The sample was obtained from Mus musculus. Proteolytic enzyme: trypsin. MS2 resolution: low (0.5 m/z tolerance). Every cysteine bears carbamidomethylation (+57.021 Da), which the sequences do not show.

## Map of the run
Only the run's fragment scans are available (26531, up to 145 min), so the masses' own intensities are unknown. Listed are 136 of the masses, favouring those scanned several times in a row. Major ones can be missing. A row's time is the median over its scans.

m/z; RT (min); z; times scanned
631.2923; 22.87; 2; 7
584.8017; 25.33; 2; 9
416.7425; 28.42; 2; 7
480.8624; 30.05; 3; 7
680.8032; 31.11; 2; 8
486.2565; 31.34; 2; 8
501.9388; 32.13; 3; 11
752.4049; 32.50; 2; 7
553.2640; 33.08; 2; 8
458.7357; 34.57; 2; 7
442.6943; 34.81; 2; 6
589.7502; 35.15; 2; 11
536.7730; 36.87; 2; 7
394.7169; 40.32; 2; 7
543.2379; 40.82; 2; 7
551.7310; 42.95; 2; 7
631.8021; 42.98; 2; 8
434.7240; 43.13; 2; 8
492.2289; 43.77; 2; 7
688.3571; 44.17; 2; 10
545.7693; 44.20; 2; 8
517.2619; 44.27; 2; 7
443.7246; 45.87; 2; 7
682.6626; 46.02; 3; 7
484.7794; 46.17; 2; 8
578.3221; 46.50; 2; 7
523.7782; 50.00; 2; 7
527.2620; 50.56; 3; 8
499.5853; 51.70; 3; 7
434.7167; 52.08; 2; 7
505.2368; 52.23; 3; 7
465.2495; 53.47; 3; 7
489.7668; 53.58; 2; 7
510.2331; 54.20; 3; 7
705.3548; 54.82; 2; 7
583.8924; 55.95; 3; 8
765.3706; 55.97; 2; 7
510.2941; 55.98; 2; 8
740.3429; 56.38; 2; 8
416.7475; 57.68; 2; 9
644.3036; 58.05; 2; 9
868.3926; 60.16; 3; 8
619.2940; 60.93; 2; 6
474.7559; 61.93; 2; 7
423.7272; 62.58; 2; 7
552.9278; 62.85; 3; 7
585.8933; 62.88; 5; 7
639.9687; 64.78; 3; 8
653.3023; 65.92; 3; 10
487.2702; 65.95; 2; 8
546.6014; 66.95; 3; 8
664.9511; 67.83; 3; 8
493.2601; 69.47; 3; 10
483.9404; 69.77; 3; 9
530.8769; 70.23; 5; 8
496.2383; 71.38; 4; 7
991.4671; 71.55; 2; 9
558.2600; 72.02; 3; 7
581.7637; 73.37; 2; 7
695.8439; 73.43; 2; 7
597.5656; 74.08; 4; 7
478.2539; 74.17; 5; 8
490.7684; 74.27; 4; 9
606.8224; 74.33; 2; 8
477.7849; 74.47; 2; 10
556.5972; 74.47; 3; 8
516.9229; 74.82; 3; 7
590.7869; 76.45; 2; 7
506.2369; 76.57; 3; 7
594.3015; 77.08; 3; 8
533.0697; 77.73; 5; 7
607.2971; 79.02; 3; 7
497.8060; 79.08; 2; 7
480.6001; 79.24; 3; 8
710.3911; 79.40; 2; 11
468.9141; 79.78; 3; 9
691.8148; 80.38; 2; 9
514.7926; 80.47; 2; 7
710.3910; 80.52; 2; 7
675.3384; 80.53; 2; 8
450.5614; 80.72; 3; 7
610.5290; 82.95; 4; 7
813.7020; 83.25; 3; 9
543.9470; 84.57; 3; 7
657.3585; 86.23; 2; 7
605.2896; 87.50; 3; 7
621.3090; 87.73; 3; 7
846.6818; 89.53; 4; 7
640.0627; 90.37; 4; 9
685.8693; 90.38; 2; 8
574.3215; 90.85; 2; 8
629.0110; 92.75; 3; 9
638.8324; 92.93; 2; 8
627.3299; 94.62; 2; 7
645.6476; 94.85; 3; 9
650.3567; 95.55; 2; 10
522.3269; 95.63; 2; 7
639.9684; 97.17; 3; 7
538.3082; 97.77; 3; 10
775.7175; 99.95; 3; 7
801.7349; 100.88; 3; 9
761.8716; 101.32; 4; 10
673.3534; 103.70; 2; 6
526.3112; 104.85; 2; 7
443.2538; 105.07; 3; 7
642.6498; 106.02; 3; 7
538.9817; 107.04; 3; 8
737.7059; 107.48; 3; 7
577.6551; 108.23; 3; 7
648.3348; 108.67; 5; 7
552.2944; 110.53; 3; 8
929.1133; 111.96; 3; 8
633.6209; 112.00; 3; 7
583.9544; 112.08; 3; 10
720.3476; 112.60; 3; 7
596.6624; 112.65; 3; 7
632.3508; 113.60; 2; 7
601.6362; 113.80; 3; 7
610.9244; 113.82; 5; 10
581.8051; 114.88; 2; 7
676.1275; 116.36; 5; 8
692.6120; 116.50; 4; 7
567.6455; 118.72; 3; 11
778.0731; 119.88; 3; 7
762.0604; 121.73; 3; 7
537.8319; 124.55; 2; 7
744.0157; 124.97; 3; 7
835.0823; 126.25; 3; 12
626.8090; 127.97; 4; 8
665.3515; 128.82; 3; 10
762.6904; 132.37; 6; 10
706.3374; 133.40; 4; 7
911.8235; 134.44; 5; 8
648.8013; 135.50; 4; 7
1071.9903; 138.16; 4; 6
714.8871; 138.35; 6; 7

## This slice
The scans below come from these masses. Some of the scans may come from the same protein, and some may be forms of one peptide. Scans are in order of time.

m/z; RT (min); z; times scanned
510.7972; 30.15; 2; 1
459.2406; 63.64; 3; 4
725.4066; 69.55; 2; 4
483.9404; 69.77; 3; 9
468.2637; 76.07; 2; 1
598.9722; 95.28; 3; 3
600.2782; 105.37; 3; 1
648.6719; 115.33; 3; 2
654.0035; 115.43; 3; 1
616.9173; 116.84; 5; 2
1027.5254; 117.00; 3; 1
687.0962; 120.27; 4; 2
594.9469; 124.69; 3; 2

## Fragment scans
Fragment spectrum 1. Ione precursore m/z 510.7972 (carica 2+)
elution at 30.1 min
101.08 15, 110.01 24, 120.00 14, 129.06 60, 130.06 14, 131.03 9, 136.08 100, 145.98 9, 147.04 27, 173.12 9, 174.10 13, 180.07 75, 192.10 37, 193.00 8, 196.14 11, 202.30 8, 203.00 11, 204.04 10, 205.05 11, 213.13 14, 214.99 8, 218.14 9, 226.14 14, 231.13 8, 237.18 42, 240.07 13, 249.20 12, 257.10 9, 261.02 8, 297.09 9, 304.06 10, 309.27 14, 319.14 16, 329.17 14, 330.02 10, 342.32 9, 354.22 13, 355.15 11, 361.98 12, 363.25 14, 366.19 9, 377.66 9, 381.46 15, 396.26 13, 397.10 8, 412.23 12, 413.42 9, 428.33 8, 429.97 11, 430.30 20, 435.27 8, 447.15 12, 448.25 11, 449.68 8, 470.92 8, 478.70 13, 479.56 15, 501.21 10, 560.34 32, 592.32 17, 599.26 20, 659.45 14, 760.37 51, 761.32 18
Labelled peaks: y3 +GSR at 319.14 | y4 +K at 447.15 | y5 +L at 560.34 | y6 +V at 659.45 | y7 +T at 760.37 | b2 +LM(ox) at 261.02 | b3 +T at 361.98 | y7+i at 761.32
Leading candidate: LM(ox)TVLKGSR, probability 0.90

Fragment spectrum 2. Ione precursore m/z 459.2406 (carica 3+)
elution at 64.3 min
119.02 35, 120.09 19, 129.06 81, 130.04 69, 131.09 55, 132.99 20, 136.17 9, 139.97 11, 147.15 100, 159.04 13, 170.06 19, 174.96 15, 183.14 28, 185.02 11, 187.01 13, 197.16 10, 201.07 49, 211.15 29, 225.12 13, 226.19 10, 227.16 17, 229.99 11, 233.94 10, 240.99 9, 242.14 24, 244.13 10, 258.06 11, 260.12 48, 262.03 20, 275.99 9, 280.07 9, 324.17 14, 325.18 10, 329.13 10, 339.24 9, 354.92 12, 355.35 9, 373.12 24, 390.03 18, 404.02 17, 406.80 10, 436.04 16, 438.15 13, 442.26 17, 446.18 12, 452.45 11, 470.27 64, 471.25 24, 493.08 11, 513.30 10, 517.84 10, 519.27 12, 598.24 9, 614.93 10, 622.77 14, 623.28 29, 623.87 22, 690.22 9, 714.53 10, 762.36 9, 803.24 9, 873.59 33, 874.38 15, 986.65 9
Labelled peaks: nothing assigned
Leading candidate: no confident match

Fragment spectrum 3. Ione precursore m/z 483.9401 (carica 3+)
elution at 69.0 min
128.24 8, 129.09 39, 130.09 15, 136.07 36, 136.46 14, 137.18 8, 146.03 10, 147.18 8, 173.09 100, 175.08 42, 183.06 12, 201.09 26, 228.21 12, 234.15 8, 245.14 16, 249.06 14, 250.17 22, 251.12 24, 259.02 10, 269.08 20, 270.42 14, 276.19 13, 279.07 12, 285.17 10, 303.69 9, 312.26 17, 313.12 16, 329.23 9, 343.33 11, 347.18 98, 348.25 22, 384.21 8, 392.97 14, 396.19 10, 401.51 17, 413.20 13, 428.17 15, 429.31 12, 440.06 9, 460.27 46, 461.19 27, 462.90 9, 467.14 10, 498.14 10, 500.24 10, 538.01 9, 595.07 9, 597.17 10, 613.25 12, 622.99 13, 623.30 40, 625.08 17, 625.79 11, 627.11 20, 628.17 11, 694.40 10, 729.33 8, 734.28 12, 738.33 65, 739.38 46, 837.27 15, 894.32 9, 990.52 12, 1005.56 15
Labelled peaks: y1 +R at 175.08 | y2 +T at 276.19 | y3 +A at 347.18 | y4 +L at 460.27 | y5 +Y at 623.30 | y6 +D at 738.33 | y11^2 at 625.79 | b2 +TV at 201.09 | b3 +K at 329.23 | b4 +V at 428.17 | b6 +QG at 613.25 | b9 +VDY at 990.52 | b2-H2O at 183.06 | b7-H2O at 694.40 | a2 at 173.09 | imm Y at 136.07
Leading candidate: TVKVQGVDYLATR, probability 0.99

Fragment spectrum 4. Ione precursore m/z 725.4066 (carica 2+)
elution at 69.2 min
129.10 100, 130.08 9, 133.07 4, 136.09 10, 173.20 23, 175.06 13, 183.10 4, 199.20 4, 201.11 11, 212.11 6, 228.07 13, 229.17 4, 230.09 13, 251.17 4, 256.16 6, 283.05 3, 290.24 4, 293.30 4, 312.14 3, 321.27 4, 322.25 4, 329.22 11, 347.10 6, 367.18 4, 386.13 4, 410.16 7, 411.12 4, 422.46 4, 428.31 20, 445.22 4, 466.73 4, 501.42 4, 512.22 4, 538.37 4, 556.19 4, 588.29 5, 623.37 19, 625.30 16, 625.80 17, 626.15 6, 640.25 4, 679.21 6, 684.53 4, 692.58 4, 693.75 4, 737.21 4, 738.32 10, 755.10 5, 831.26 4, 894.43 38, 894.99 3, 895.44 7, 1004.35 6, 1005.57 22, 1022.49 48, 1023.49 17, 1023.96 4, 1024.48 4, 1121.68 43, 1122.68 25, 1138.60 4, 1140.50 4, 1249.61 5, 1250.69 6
Same neutral mass as scan 3, in a different charge state and at about the same time. Shared peaks include that scan's b2, b3, b4, y1, y3, y5, y6 and y11^2.
Labelled peaks: y1 +R at 175.06 | y3 +AT at 347.10 | y5 +YL at 623.37 | y6 +D at 738.32 | y8 +GV at 894.43 | y9 +Q at 1022.49 | y10 +V at 1121.68 | y11 +K at 1249.61 | y11^2 at 625.80 | b2 +TV at 201.11 | b3 +K at 329.22 | b4 +V at 428.31 | b5 +Q at 556.19 | y9-NH3 at 1005.57 | b2-H2O at 183.10 | b3-NH3 at 312.14 | b5-H2O at 538.37 | a2 at 173.20 | imm Y at 136.09 | y9+i at 1023.49 | y10+i at 1122.68
Leading candidate: TVKVQGVDYLATR, probability 0.99

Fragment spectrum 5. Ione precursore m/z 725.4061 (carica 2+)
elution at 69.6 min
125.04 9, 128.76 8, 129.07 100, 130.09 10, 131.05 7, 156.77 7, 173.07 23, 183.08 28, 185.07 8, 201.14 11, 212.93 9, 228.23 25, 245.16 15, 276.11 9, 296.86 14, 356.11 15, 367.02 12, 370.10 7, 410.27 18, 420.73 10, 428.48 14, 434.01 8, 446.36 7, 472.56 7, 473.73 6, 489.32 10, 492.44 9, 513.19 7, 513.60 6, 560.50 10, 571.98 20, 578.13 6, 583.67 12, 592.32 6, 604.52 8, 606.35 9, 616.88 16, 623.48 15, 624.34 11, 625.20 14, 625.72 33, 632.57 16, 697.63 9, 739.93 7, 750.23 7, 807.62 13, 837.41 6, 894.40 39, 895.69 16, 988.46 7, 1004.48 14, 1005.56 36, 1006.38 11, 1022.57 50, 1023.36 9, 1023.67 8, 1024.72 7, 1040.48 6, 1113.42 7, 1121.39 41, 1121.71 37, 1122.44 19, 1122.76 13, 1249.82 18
Same neutral mass as scan 3, at another charge. The peaks in common include that scan's b2, b4, y2, y5 and y11^2.
Labelled peaks: y2 +TR at 276.11 | y5 +YLA at 623.48 | y6^2 +D at 370.10 | y7 +V at 837.41 | y8 +G at 894.40 | y9 +Q at 1022.57 | y10 +V at 1121.39 | y11 +K at 1249.82 | y11^2 at 625.72 | b2 +TV at 201.14 | b4 +KV at 428.48 | y5-NH3 at 606.35 | y9-NH3 at 1005.56 | b2-H2O at 183.08 | a2 at 173.07 | b4-H2O or y7-H2O^2 at 410.27 | y9-NH3+i at 1006.38
Leading candidate: TVKVQGVDYLATR, probability 0.99

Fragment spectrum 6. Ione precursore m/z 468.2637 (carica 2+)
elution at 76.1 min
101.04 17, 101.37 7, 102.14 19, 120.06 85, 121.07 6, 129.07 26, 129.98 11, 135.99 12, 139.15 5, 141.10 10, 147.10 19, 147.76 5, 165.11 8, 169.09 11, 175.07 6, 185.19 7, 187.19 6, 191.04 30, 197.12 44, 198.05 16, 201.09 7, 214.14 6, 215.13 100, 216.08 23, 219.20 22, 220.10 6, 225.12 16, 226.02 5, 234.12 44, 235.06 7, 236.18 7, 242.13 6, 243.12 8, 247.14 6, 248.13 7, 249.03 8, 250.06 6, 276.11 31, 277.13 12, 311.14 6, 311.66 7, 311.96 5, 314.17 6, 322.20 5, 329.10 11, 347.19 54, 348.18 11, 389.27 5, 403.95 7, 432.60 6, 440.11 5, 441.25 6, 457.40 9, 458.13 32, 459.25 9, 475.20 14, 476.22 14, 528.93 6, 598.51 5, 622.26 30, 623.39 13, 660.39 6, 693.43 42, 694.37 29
Labelled peaks: y1 +K at 147.10 | y2 +S at 234.12 | y3 +I at 347.19 | y4 +Q at 475.20 | y5 +F at 622.26 | y5^2 at 311.66 | y6 +A at 693.43 | b2 +EL at 243.12 | b3 +A at 314.17 | y1-H2O at 129.07 | y3-H2O at 329.10 | b2-H2O at 225.12 | a1 at 102.14 | a2 at 215.13 | imm F at 120.06 | y5+i at 623.39
Leading candidate: ELAFQISK, probability 0.90 or KFLAAEEK, probability 0.05
The fragments do not clearly separate these candidates.

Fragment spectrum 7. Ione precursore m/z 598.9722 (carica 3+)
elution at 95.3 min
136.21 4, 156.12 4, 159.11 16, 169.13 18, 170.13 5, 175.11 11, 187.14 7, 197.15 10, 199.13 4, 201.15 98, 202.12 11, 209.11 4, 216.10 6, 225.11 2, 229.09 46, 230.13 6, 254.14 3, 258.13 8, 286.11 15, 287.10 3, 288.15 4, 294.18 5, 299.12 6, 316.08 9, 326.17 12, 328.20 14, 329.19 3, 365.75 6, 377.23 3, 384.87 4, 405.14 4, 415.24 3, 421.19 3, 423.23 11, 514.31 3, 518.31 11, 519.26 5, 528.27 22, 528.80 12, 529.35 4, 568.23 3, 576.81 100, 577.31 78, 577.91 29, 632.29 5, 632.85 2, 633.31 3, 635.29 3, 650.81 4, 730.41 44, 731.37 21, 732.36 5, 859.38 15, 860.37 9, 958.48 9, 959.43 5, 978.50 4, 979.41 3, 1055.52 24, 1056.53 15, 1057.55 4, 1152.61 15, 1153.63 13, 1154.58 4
Labelled peaks: y1 +R at 175.11 | y4 +NTK at 518.31 | y6 +PD at 730.41 | y6^2 at 365.75 | y7 +E at 859.38 | y8 +V at 958.48 | y9 +P at 1055.52 | y9^2 at 528.27 | y10 +P at 1152.61 | y10^2 at 576.81 | b2 +DI at 229.09 | b3 +V at 328.20 | b4 +W at 514.31 | y2-NH3 at 286.11 | y11-H2O^2 at 632.29 | a2 at 201.15 | imm W at 159.11 | y6+i at 731.37 | y7+i at 860.37 | y8+i at 959.43 | y9+i at 1056.53 | y10+i at 1153.63
Leading candidate: DIVWEPPVEPDNTKR, probability 0.99

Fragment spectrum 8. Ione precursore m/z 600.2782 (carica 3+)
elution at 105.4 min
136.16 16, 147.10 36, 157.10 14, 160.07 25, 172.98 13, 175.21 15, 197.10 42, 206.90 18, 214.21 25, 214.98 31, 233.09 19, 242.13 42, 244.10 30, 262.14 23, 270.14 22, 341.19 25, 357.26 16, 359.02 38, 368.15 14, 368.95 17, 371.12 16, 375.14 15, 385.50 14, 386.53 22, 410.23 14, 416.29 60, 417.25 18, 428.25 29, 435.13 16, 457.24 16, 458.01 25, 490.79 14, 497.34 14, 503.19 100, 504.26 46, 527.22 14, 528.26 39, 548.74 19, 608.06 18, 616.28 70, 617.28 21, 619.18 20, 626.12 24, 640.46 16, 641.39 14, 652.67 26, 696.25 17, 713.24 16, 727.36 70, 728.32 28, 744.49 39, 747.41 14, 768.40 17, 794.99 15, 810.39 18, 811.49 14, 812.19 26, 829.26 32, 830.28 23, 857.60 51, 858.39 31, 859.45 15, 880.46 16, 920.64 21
Labelled peaks: y1 +K at 147.10 | y2 +D at 262.14 | y3 +P at 359.02 | y4 +G at 416.29 | y5 +S at 503.19 | y6 +L at 616.28 | y7 +Q at 744.49 | y8 +L at 857.60 | b2 +MT at 233.09 | b7 at 829.26 | b9^2 +LL at 528.26 | y3-H2O at 341.19 | b2-H2O at 214.98 | b7-NH3 at 812.19 | y4+i at 417.25 | y5+i at 504.26 | y6+i at 617.28
Leading candidate: MTMNM(ox)M(ox)GLLQLSGPDK, probability 0.40 or MTM(ox)NM(ox)MGLLQLSGPDK, probability 0.30 or MTM(ox)NMM(ox)GLLQLSGPDK, probability 0.20
The site of the modification is ambiguous.

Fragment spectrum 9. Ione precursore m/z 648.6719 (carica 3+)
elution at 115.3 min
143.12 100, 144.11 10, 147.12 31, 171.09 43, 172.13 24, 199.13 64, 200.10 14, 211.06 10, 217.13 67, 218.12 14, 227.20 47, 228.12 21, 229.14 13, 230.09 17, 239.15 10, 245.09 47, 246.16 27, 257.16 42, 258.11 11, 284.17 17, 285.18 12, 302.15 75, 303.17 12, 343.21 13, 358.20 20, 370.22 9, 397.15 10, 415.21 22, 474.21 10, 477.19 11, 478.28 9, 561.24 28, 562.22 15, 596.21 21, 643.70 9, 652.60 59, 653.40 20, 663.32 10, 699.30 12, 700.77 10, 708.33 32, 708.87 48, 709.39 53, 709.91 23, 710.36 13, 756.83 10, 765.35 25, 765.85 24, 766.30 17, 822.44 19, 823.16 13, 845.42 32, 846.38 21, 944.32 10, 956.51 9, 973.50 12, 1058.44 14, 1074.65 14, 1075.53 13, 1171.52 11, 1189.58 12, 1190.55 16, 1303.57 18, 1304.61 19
Labelled peaks: y1 +K at 147.12 | y2 +V at 246.16 | y4 +NN at 474.21 | y5 +S at 561.24 | y6 +F at 708.33 | y7 +H at 845.42 | y8 +Q at 973.50 | y9 +T at 1074.65 | y10 +D at 1189.58 | y11 +N at 1303.57 | y11^2 at 652.60 | y12^2 +L at 708.87 | y13^2 +L at 765.35 | y16^2 +LML at 944.32 | b2 +GL at 171.09 | b3 +M at 302.15 | b4 +L at 415.21 | y3-NH3 at 343.21 | y10-H2O at 1171.52 | b3-H2O at 284.17 | a2 at 143.12 | b4-H2O or y10^3 at 397.15 | y7+i at 846.38
Leading candidate: GLMLLLNDTQHFSNNVK, probability 0.99

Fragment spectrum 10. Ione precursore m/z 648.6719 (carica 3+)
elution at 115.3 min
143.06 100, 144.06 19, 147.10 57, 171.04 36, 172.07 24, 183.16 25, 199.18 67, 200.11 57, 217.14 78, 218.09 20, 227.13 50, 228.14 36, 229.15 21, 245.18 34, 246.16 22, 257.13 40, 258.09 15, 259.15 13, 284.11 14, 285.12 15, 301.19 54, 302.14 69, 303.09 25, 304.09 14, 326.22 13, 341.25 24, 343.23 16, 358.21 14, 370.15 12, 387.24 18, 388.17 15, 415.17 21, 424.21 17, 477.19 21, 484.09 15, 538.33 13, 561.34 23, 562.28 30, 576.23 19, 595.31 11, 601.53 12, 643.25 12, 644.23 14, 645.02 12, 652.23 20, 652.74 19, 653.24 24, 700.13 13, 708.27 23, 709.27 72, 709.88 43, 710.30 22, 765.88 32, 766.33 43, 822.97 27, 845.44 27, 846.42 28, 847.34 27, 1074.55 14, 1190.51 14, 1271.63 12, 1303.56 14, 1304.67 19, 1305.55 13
The same precursor as scan 9 and at about the same time. Recurring here: scan 9's y1, y5, y6, y7, y9, y11, y11^2 and y12^2.
Labelled peaks: y1 +K at 147.10 | y5 at 561.34 | y6 +F at 708.27 | y7 +H at 845.44 | y9 +TQ at 1074.55 | y10^2 +D at 595.31 | y11 +N at 1303.56 | y11^2 at 652.23 | y12^2 +L at 709.27 | y13^2 +L at 765.88 | b2 +GL at 171.04 | b3 +M at 302.14 | b4 +L at 415.17 | y3-NH3 at 343.23 | b3-H2O at 284.11 | a2 at 143.06 | a4 at 387.24
Leading candidate: GLMLLLNDTQHFSNNVK, probability 0.99

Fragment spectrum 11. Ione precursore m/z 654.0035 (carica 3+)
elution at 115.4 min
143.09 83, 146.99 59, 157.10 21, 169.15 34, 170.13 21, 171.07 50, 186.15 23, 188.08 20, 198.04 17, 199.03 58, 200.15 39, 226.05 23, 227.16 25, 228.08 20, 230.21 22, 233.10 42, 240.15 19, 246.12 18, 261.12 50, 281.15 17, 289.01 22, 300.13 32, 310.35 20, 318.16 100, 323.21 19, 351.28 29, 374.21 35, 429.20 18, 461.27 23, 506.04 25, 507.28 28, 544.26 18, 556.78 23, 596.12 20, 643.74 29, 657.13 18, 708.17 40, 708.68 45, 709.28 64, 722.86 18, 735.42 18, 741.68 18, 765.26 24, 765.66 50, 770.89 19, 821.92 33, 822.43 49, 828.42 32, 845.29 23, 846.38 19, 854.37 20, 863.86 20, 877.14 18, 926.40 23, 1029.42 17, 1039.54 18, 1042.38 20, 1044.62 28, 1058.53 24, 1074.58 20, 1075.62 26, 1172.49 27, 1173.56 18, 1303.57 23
Relative to scan 9, the neutral mass is about 15.99 Da heavier. Shared peaks include scan 9's y1, y2, y6, y7, y9, y11, y12^2 and y13^2. Moved by the same mass: that scan's b3 to 318.16.
Labelled peaks: y1 +K at 146.99 | y2 +V at 246.12 | y5^2 +SNN at 281.15 | y6 +F at 708.17 | y7 +H at 845.29 | y9 +TQ at 1074.58 | y11 +ND at 1303.57 | y12^2 +L at 709.28 | y13^2 +L at 765.66 | y14^2 +L at 821.92 | b2 +GL at 171.07 | b3 +M(ox) at 318.16 | b5 +LL at 544.26 | b3-H2O at 300.13 | a2 at 143.09
Leading candidate: GLM(ox)LLLNDTQHFSNNVK, probability 0.99

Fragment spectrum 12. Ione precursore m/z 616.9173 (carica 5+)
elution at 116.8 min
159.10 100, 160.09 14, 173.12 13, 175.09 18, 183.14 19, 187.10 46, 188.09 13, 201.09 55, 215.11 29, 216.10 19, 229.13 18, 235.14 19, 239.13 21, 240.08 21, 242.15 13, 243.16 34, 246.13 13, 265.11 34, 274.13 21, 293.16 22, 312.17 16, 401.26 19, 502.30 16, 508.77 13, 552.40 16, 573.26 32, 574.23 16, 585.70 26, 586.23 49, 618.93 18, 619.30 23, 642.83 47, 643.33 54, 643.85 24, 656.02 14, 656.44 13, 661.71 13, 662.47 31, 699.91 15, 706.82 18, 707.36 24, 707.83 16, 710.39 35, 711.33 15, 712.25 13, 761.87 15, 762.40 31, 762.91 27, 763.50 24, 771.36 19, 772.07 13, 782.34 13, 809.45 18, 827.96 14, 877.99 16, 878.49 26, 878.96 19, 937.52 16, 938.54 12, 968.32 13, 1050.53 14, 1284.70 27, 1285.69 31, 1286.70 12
Labelled peaks: y1 +R at 175.09 | y3 +PE at 401.26 | y3^2 at 201.09 | y4 +T at 502.30 | y5 +A at 573.26 | y6 +H at 710.39 | y7 +V at 809.45 | y8 +Q at 937.52 | y9 +L at 1050.53 | y11 +PH at 1284.70 | y11^2 at 643.33 | y14^2 +IQK at 827.96 | y15^2 +T at 877.99 | y16^3 +V at 618.93 | b2 +YE at 293.16 | b7-NH3 at 782.34 | b8-NH3 at 968.32 | a2 at 265.11 | imm W at 159.10 | y6+i at 711.33
Leading candidate: YENTGFSWLEVTIQKPHLQVHATPER, probability 0.99

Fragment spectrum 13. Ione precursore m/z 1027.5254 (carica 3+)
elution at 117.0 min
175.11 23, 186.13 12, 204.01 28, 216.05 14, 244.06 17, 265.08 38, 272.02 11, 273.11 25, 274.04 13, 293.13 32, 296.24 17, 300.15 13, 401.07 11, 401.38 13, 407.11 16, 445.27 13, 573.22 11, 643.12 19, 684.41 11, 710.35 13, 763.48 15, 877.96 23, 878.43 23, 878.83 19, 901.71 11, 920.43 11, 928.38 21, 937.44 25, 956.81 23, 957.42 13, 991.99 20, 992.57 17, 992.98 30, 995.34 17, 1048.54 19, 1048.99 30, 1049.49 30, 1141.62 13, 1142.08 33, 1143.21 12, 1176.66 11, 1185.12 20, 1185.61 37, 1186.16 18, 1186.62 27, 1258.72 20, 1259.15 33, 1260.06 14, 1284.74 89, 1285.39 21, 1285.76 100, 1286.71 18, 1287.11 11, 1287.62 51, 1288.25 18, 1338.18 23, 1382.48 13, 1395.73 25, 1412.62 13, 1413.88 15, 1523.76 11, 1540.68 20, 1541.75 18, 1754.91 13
Same neutral mass as scan 12, at another charge and at about the same time. Shared peaks include scan 12's y1, y3, y5, y6, y8, y11, y11^2 and y15^2.
Labelled peaks: y1 +R at 175.11 | y3 +PE at 401.38 | y5 +AT at 573.22 | y6 +H at 710.35 | y8 +QV at 937.44 | y11 +PHL at 1284.74 | y11^2 at 643.12 | y12 +K at 1412.62 | y15 +TIQ at 1754.91 | y15^2 at 878.43 | y17^2 +EV at 991.99 | y18^2 +L at 1048.99 | y19^2 +W at 1142.08 | y20^2 +S at 1185.61 | y21^2 +F at 1259.15 | y22^2 +G at 1287.62 | y23^2 +T at 1338.18 | b2 +YE at 293.13 | b3 +N at 407.11 | y8-NH3 at 920.43 | y12-NH3 at 1395.73 | a2 at 265.08 | a8 at 957.42 | y13-NH3 or b13-NH3 at 1523.76 | b13 or y13 at 1540.68
Leading candidate: YENTGFSWLEVTIQKPHLQVHATPER, probability 0.99

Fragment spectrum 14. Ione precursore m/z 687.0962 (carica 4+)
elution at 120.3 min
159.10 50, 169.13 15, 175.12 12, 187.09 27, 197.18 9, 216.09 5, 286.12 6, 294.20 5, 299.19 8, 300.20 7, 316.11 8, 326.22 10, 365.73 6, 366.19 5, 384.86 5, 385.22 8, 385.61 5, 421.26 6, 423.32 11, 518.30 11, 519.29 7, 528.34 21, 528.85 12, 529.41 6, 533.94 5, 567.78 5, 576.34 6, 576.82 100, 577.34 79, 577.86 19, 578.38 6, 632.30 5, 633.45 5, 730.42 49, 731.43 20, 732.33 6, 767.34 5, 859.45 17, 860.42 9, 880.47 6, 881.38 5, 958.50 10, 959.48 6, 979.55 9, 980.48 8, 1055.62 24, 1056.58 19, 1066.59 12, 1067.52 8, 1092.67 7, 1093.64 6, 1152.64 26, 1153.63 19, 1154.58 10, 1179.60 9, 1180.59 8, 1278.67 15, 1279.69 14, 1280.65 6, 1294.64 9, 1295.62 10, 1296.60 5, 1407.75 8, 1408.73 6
Compared with scan 7, the neutral mass is about 950.46 Da heavier. Shared peaks include scan 7's y6, y6^2, y7, y8, y9, y9^2, y10 and y10^2. Moved by the same mass: scan 7's b2 to 1179.60 (b10 here), b3 to 1278.67 (b11 here).
Labelled peaks: y1 +R at 175.12 | y4 +NTK at 518.30 | y5 +D at 633.45 | y6 +P at 730.42 | y6^2 at 365.73 | y7 +E at 859.45 | y8 +V at 958.50 | y9 +P at 1055.62 | y9^2 at 528.34 | y10 +P at 1152.64 | y10^2 at 576.82 | b2 +GE at 187.09 | b3 +L at 300.20 | b6 +GQF at 632.30 | b9 +YRD at 1066.59 | b9^2 at 533.94 | b10 +I at 1179.60 | b11 +V at 1278.67 | y2-NH3 at 286.12 | b2-H2O at 169.13 | a7 at 767.34 | imm W at 159.10 | y6+i at 731.43 | y7+i at 860.42 | y8+i at 959.48 | y9+i at 1056.58 | b9+i at 1067.52 | y10+i at 1153.63 | b10+i at 1180.59 | b11+i at 1279.69
Leading candidate: GELGQFYRDIVWEPPVEPDNTKR, probability 0.99

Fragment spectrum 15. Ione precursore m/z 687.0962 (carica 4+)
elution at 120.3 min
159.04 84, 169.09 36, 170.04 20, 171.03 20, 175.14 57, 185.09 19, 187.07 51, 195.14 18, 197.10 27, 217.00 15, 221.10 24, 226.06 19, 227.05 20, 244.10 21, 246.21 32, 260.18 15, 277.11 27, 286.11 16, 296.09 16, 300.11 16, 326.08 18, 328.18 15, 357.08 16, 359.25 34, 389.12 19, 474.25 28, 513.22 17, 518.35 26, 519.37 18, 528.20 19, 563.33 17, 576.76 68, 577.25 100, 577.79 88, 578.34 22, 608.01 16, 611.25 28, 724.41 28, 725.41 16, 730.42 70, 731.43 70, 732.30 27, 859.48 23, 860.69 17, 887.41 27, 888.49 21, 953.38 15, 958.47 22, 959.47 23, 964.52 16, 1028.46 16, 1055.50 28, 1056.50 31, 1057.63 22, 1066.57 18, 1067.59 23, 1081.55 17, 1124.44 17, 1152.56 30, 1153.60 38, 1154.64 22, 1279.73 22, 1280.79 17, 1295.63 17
The same precursor as scan 14 and at about the same time. Recurring here: scan 14's y1, y4, y6, y7, y8, y9, y10 and y10^2.
Labelled peaks: y1 +R at 175.14 | y4 +NTK at 518.35 | y6 +PD at 730.42 | y7 +E at 859.48 | y8 +V at 958.47 | y9 +P at 1055.50 | y10 +P at 1152.56 | y10^2 at 576.76 | b2 +GE at 187.07 | b3 +L at 300.11 | b9 at 1066.57 | b2-H2O at 169.09
Leading candidate: GELGQFYRDIVWEPPVEPDNTKR, probability 0.99

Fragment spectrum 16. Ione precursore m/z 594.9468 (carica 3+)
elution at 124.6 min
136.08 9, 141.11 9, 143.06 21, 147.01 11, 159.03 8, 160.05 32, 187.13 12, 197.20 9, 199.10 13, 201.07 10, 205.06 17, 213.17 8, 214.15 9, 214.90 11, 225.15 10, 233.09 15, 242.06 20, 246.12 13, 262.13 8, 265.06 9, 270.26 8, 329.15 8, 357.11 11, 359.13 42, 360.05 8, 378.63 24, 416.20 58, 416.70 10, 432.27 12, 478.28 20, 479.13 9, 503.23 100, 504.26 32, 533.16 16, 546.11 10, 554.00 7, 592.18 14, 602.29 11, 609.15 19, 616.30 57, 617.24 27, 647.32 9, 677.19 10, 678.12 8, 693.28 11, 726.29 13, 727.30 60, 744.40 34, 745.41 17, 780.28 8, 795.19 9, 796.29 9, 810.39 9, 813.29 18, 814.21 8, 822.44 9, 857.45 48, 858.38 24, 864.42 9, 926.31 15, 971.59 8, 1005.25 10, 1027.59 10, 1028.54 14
Labelled peaks: y1 +K at 147.01 | y2 +D at 262.13 | y3 +P at 359.13 | y4 +G at 416.20 | y5 +S at 503.23 | y6 +L at 616.30 | y7 +Q at 744.40 | y8 +L at 857.45 | y10 +GL at 1027.59 | b2 +MT at 233.09 | b4 +MN at 478.28 | b5 +M at 609.15 | b7 +M(ox)G at 813.29 | b8 +L at 926.31 | y7-NH3 at 727.30 | b5-NH3 at 592.18 | a2 at 205.06 | y3+i at 360.05 | b4+i at 479.13 | y5+i at 504.26 | y6+i at 617.24 | y7+i at 745.41 | b7+i at 814.21 | y8+i at 858.38
Leading candidate: MTMNMM(ox)GLLQLSGPDK, probability 0.90

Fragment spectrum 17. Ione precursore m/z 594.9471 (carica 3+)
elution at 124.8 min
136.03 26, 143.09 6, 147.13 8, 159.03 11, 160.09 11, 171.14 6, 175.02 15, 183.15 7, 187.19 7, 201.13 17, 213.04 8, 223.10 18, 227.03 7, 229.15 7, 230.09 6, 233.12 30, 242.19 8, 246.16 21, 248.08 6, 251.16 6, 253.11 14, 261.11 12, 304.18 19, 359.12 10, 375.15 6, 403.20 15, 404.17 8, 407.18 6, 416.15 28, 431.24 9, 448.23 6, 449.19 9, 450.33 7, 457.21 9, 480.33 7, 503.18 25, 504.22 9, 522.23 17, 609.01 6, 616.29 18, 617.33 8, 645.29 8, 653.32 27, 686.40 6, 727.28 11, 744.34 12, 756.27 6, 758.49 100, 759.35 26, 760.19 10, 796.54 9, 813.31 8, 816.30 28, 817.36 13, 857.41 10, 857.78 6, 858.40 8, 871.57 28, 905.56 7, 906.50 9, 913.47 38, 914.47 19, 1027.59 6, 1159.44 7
The same precursor as scan 16 and at about the same time. The peaks in common include scan 16's y1, y3, y4, y5, y6, y7, y8 and y10.
Labelled peaks: y1 +K at 147.13 | y3 +PD at 359.12 | y4 +G at 416.15 | y5 +S at 503.18 | y6 +L at 616.29 | y7 +Q at 744.34 | y8 +L at 857.41 | y10 +GL at 1027.59 | y12^2 +MM(ox) at 653.32 | b2 +MT at 233.12 | b6 at 756.27 | b7 +G at 813.31 | y7-NH3 at 727.28 | y5+i at 504.22 | y6+i at 617.33
Leading candidate: MTMNMM(ox)GLLQLSGPDK, probability 0.70 or MTMNM(ox)MGLLQLSGPDK, probability 0.15 or MTM(ox)NMMGLLQLSGPDK, probability 0.10
The site of the modification is ambiguous.

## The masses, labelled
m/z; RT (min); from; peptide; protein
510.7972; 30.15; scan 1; LM(ox)TVLKGSR; Itih4
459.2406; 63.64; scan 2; not assigned; -
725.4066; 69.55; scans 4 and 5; TVKVQGVDYLATR; Itih4
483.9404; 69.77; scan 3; TVKVQGVDYLATR; Itih4
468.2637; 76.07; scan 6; ELAFQISK; -
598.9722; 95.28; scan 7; DIVWEPPVEPDNTKR; Itih4
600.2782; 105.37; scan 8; MTMNM(ox)M(ox)GLLQLSGPDK (site uncertain); Itih4
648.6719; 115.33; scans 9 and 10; GLMLLLNDTQHFSNNVK; Itih4
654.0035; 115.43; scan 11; GLM(ox)LLLNDTQHFSNNVK; Itih4
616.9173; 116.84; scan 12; YENTGFSWLEVTIQKPHLQVHATPER; Itih4
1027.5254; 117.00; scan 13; YENTGFSWLEVTIQKPHLQVHATPER; Itih4
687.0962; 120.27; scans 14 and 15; GELGQFYRDIVWEPPVEPDNTKR; Itih4
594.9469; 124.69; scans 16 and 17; MTMNMM(ox)GLLQLSGPDK; Itih4

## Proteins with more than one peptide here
- Scans 1, 3, 4, 5, 7, 8, 9, 10, 11, 12, 13, 14, 15, 16 and 17: 7 peptides of Inter alpha-trypsin inhibitor, heavy chain 4 (Itih4, A6X935). These scans cover residues 636-644, 787-812, 839-854 and 868-920 of its 942 residues.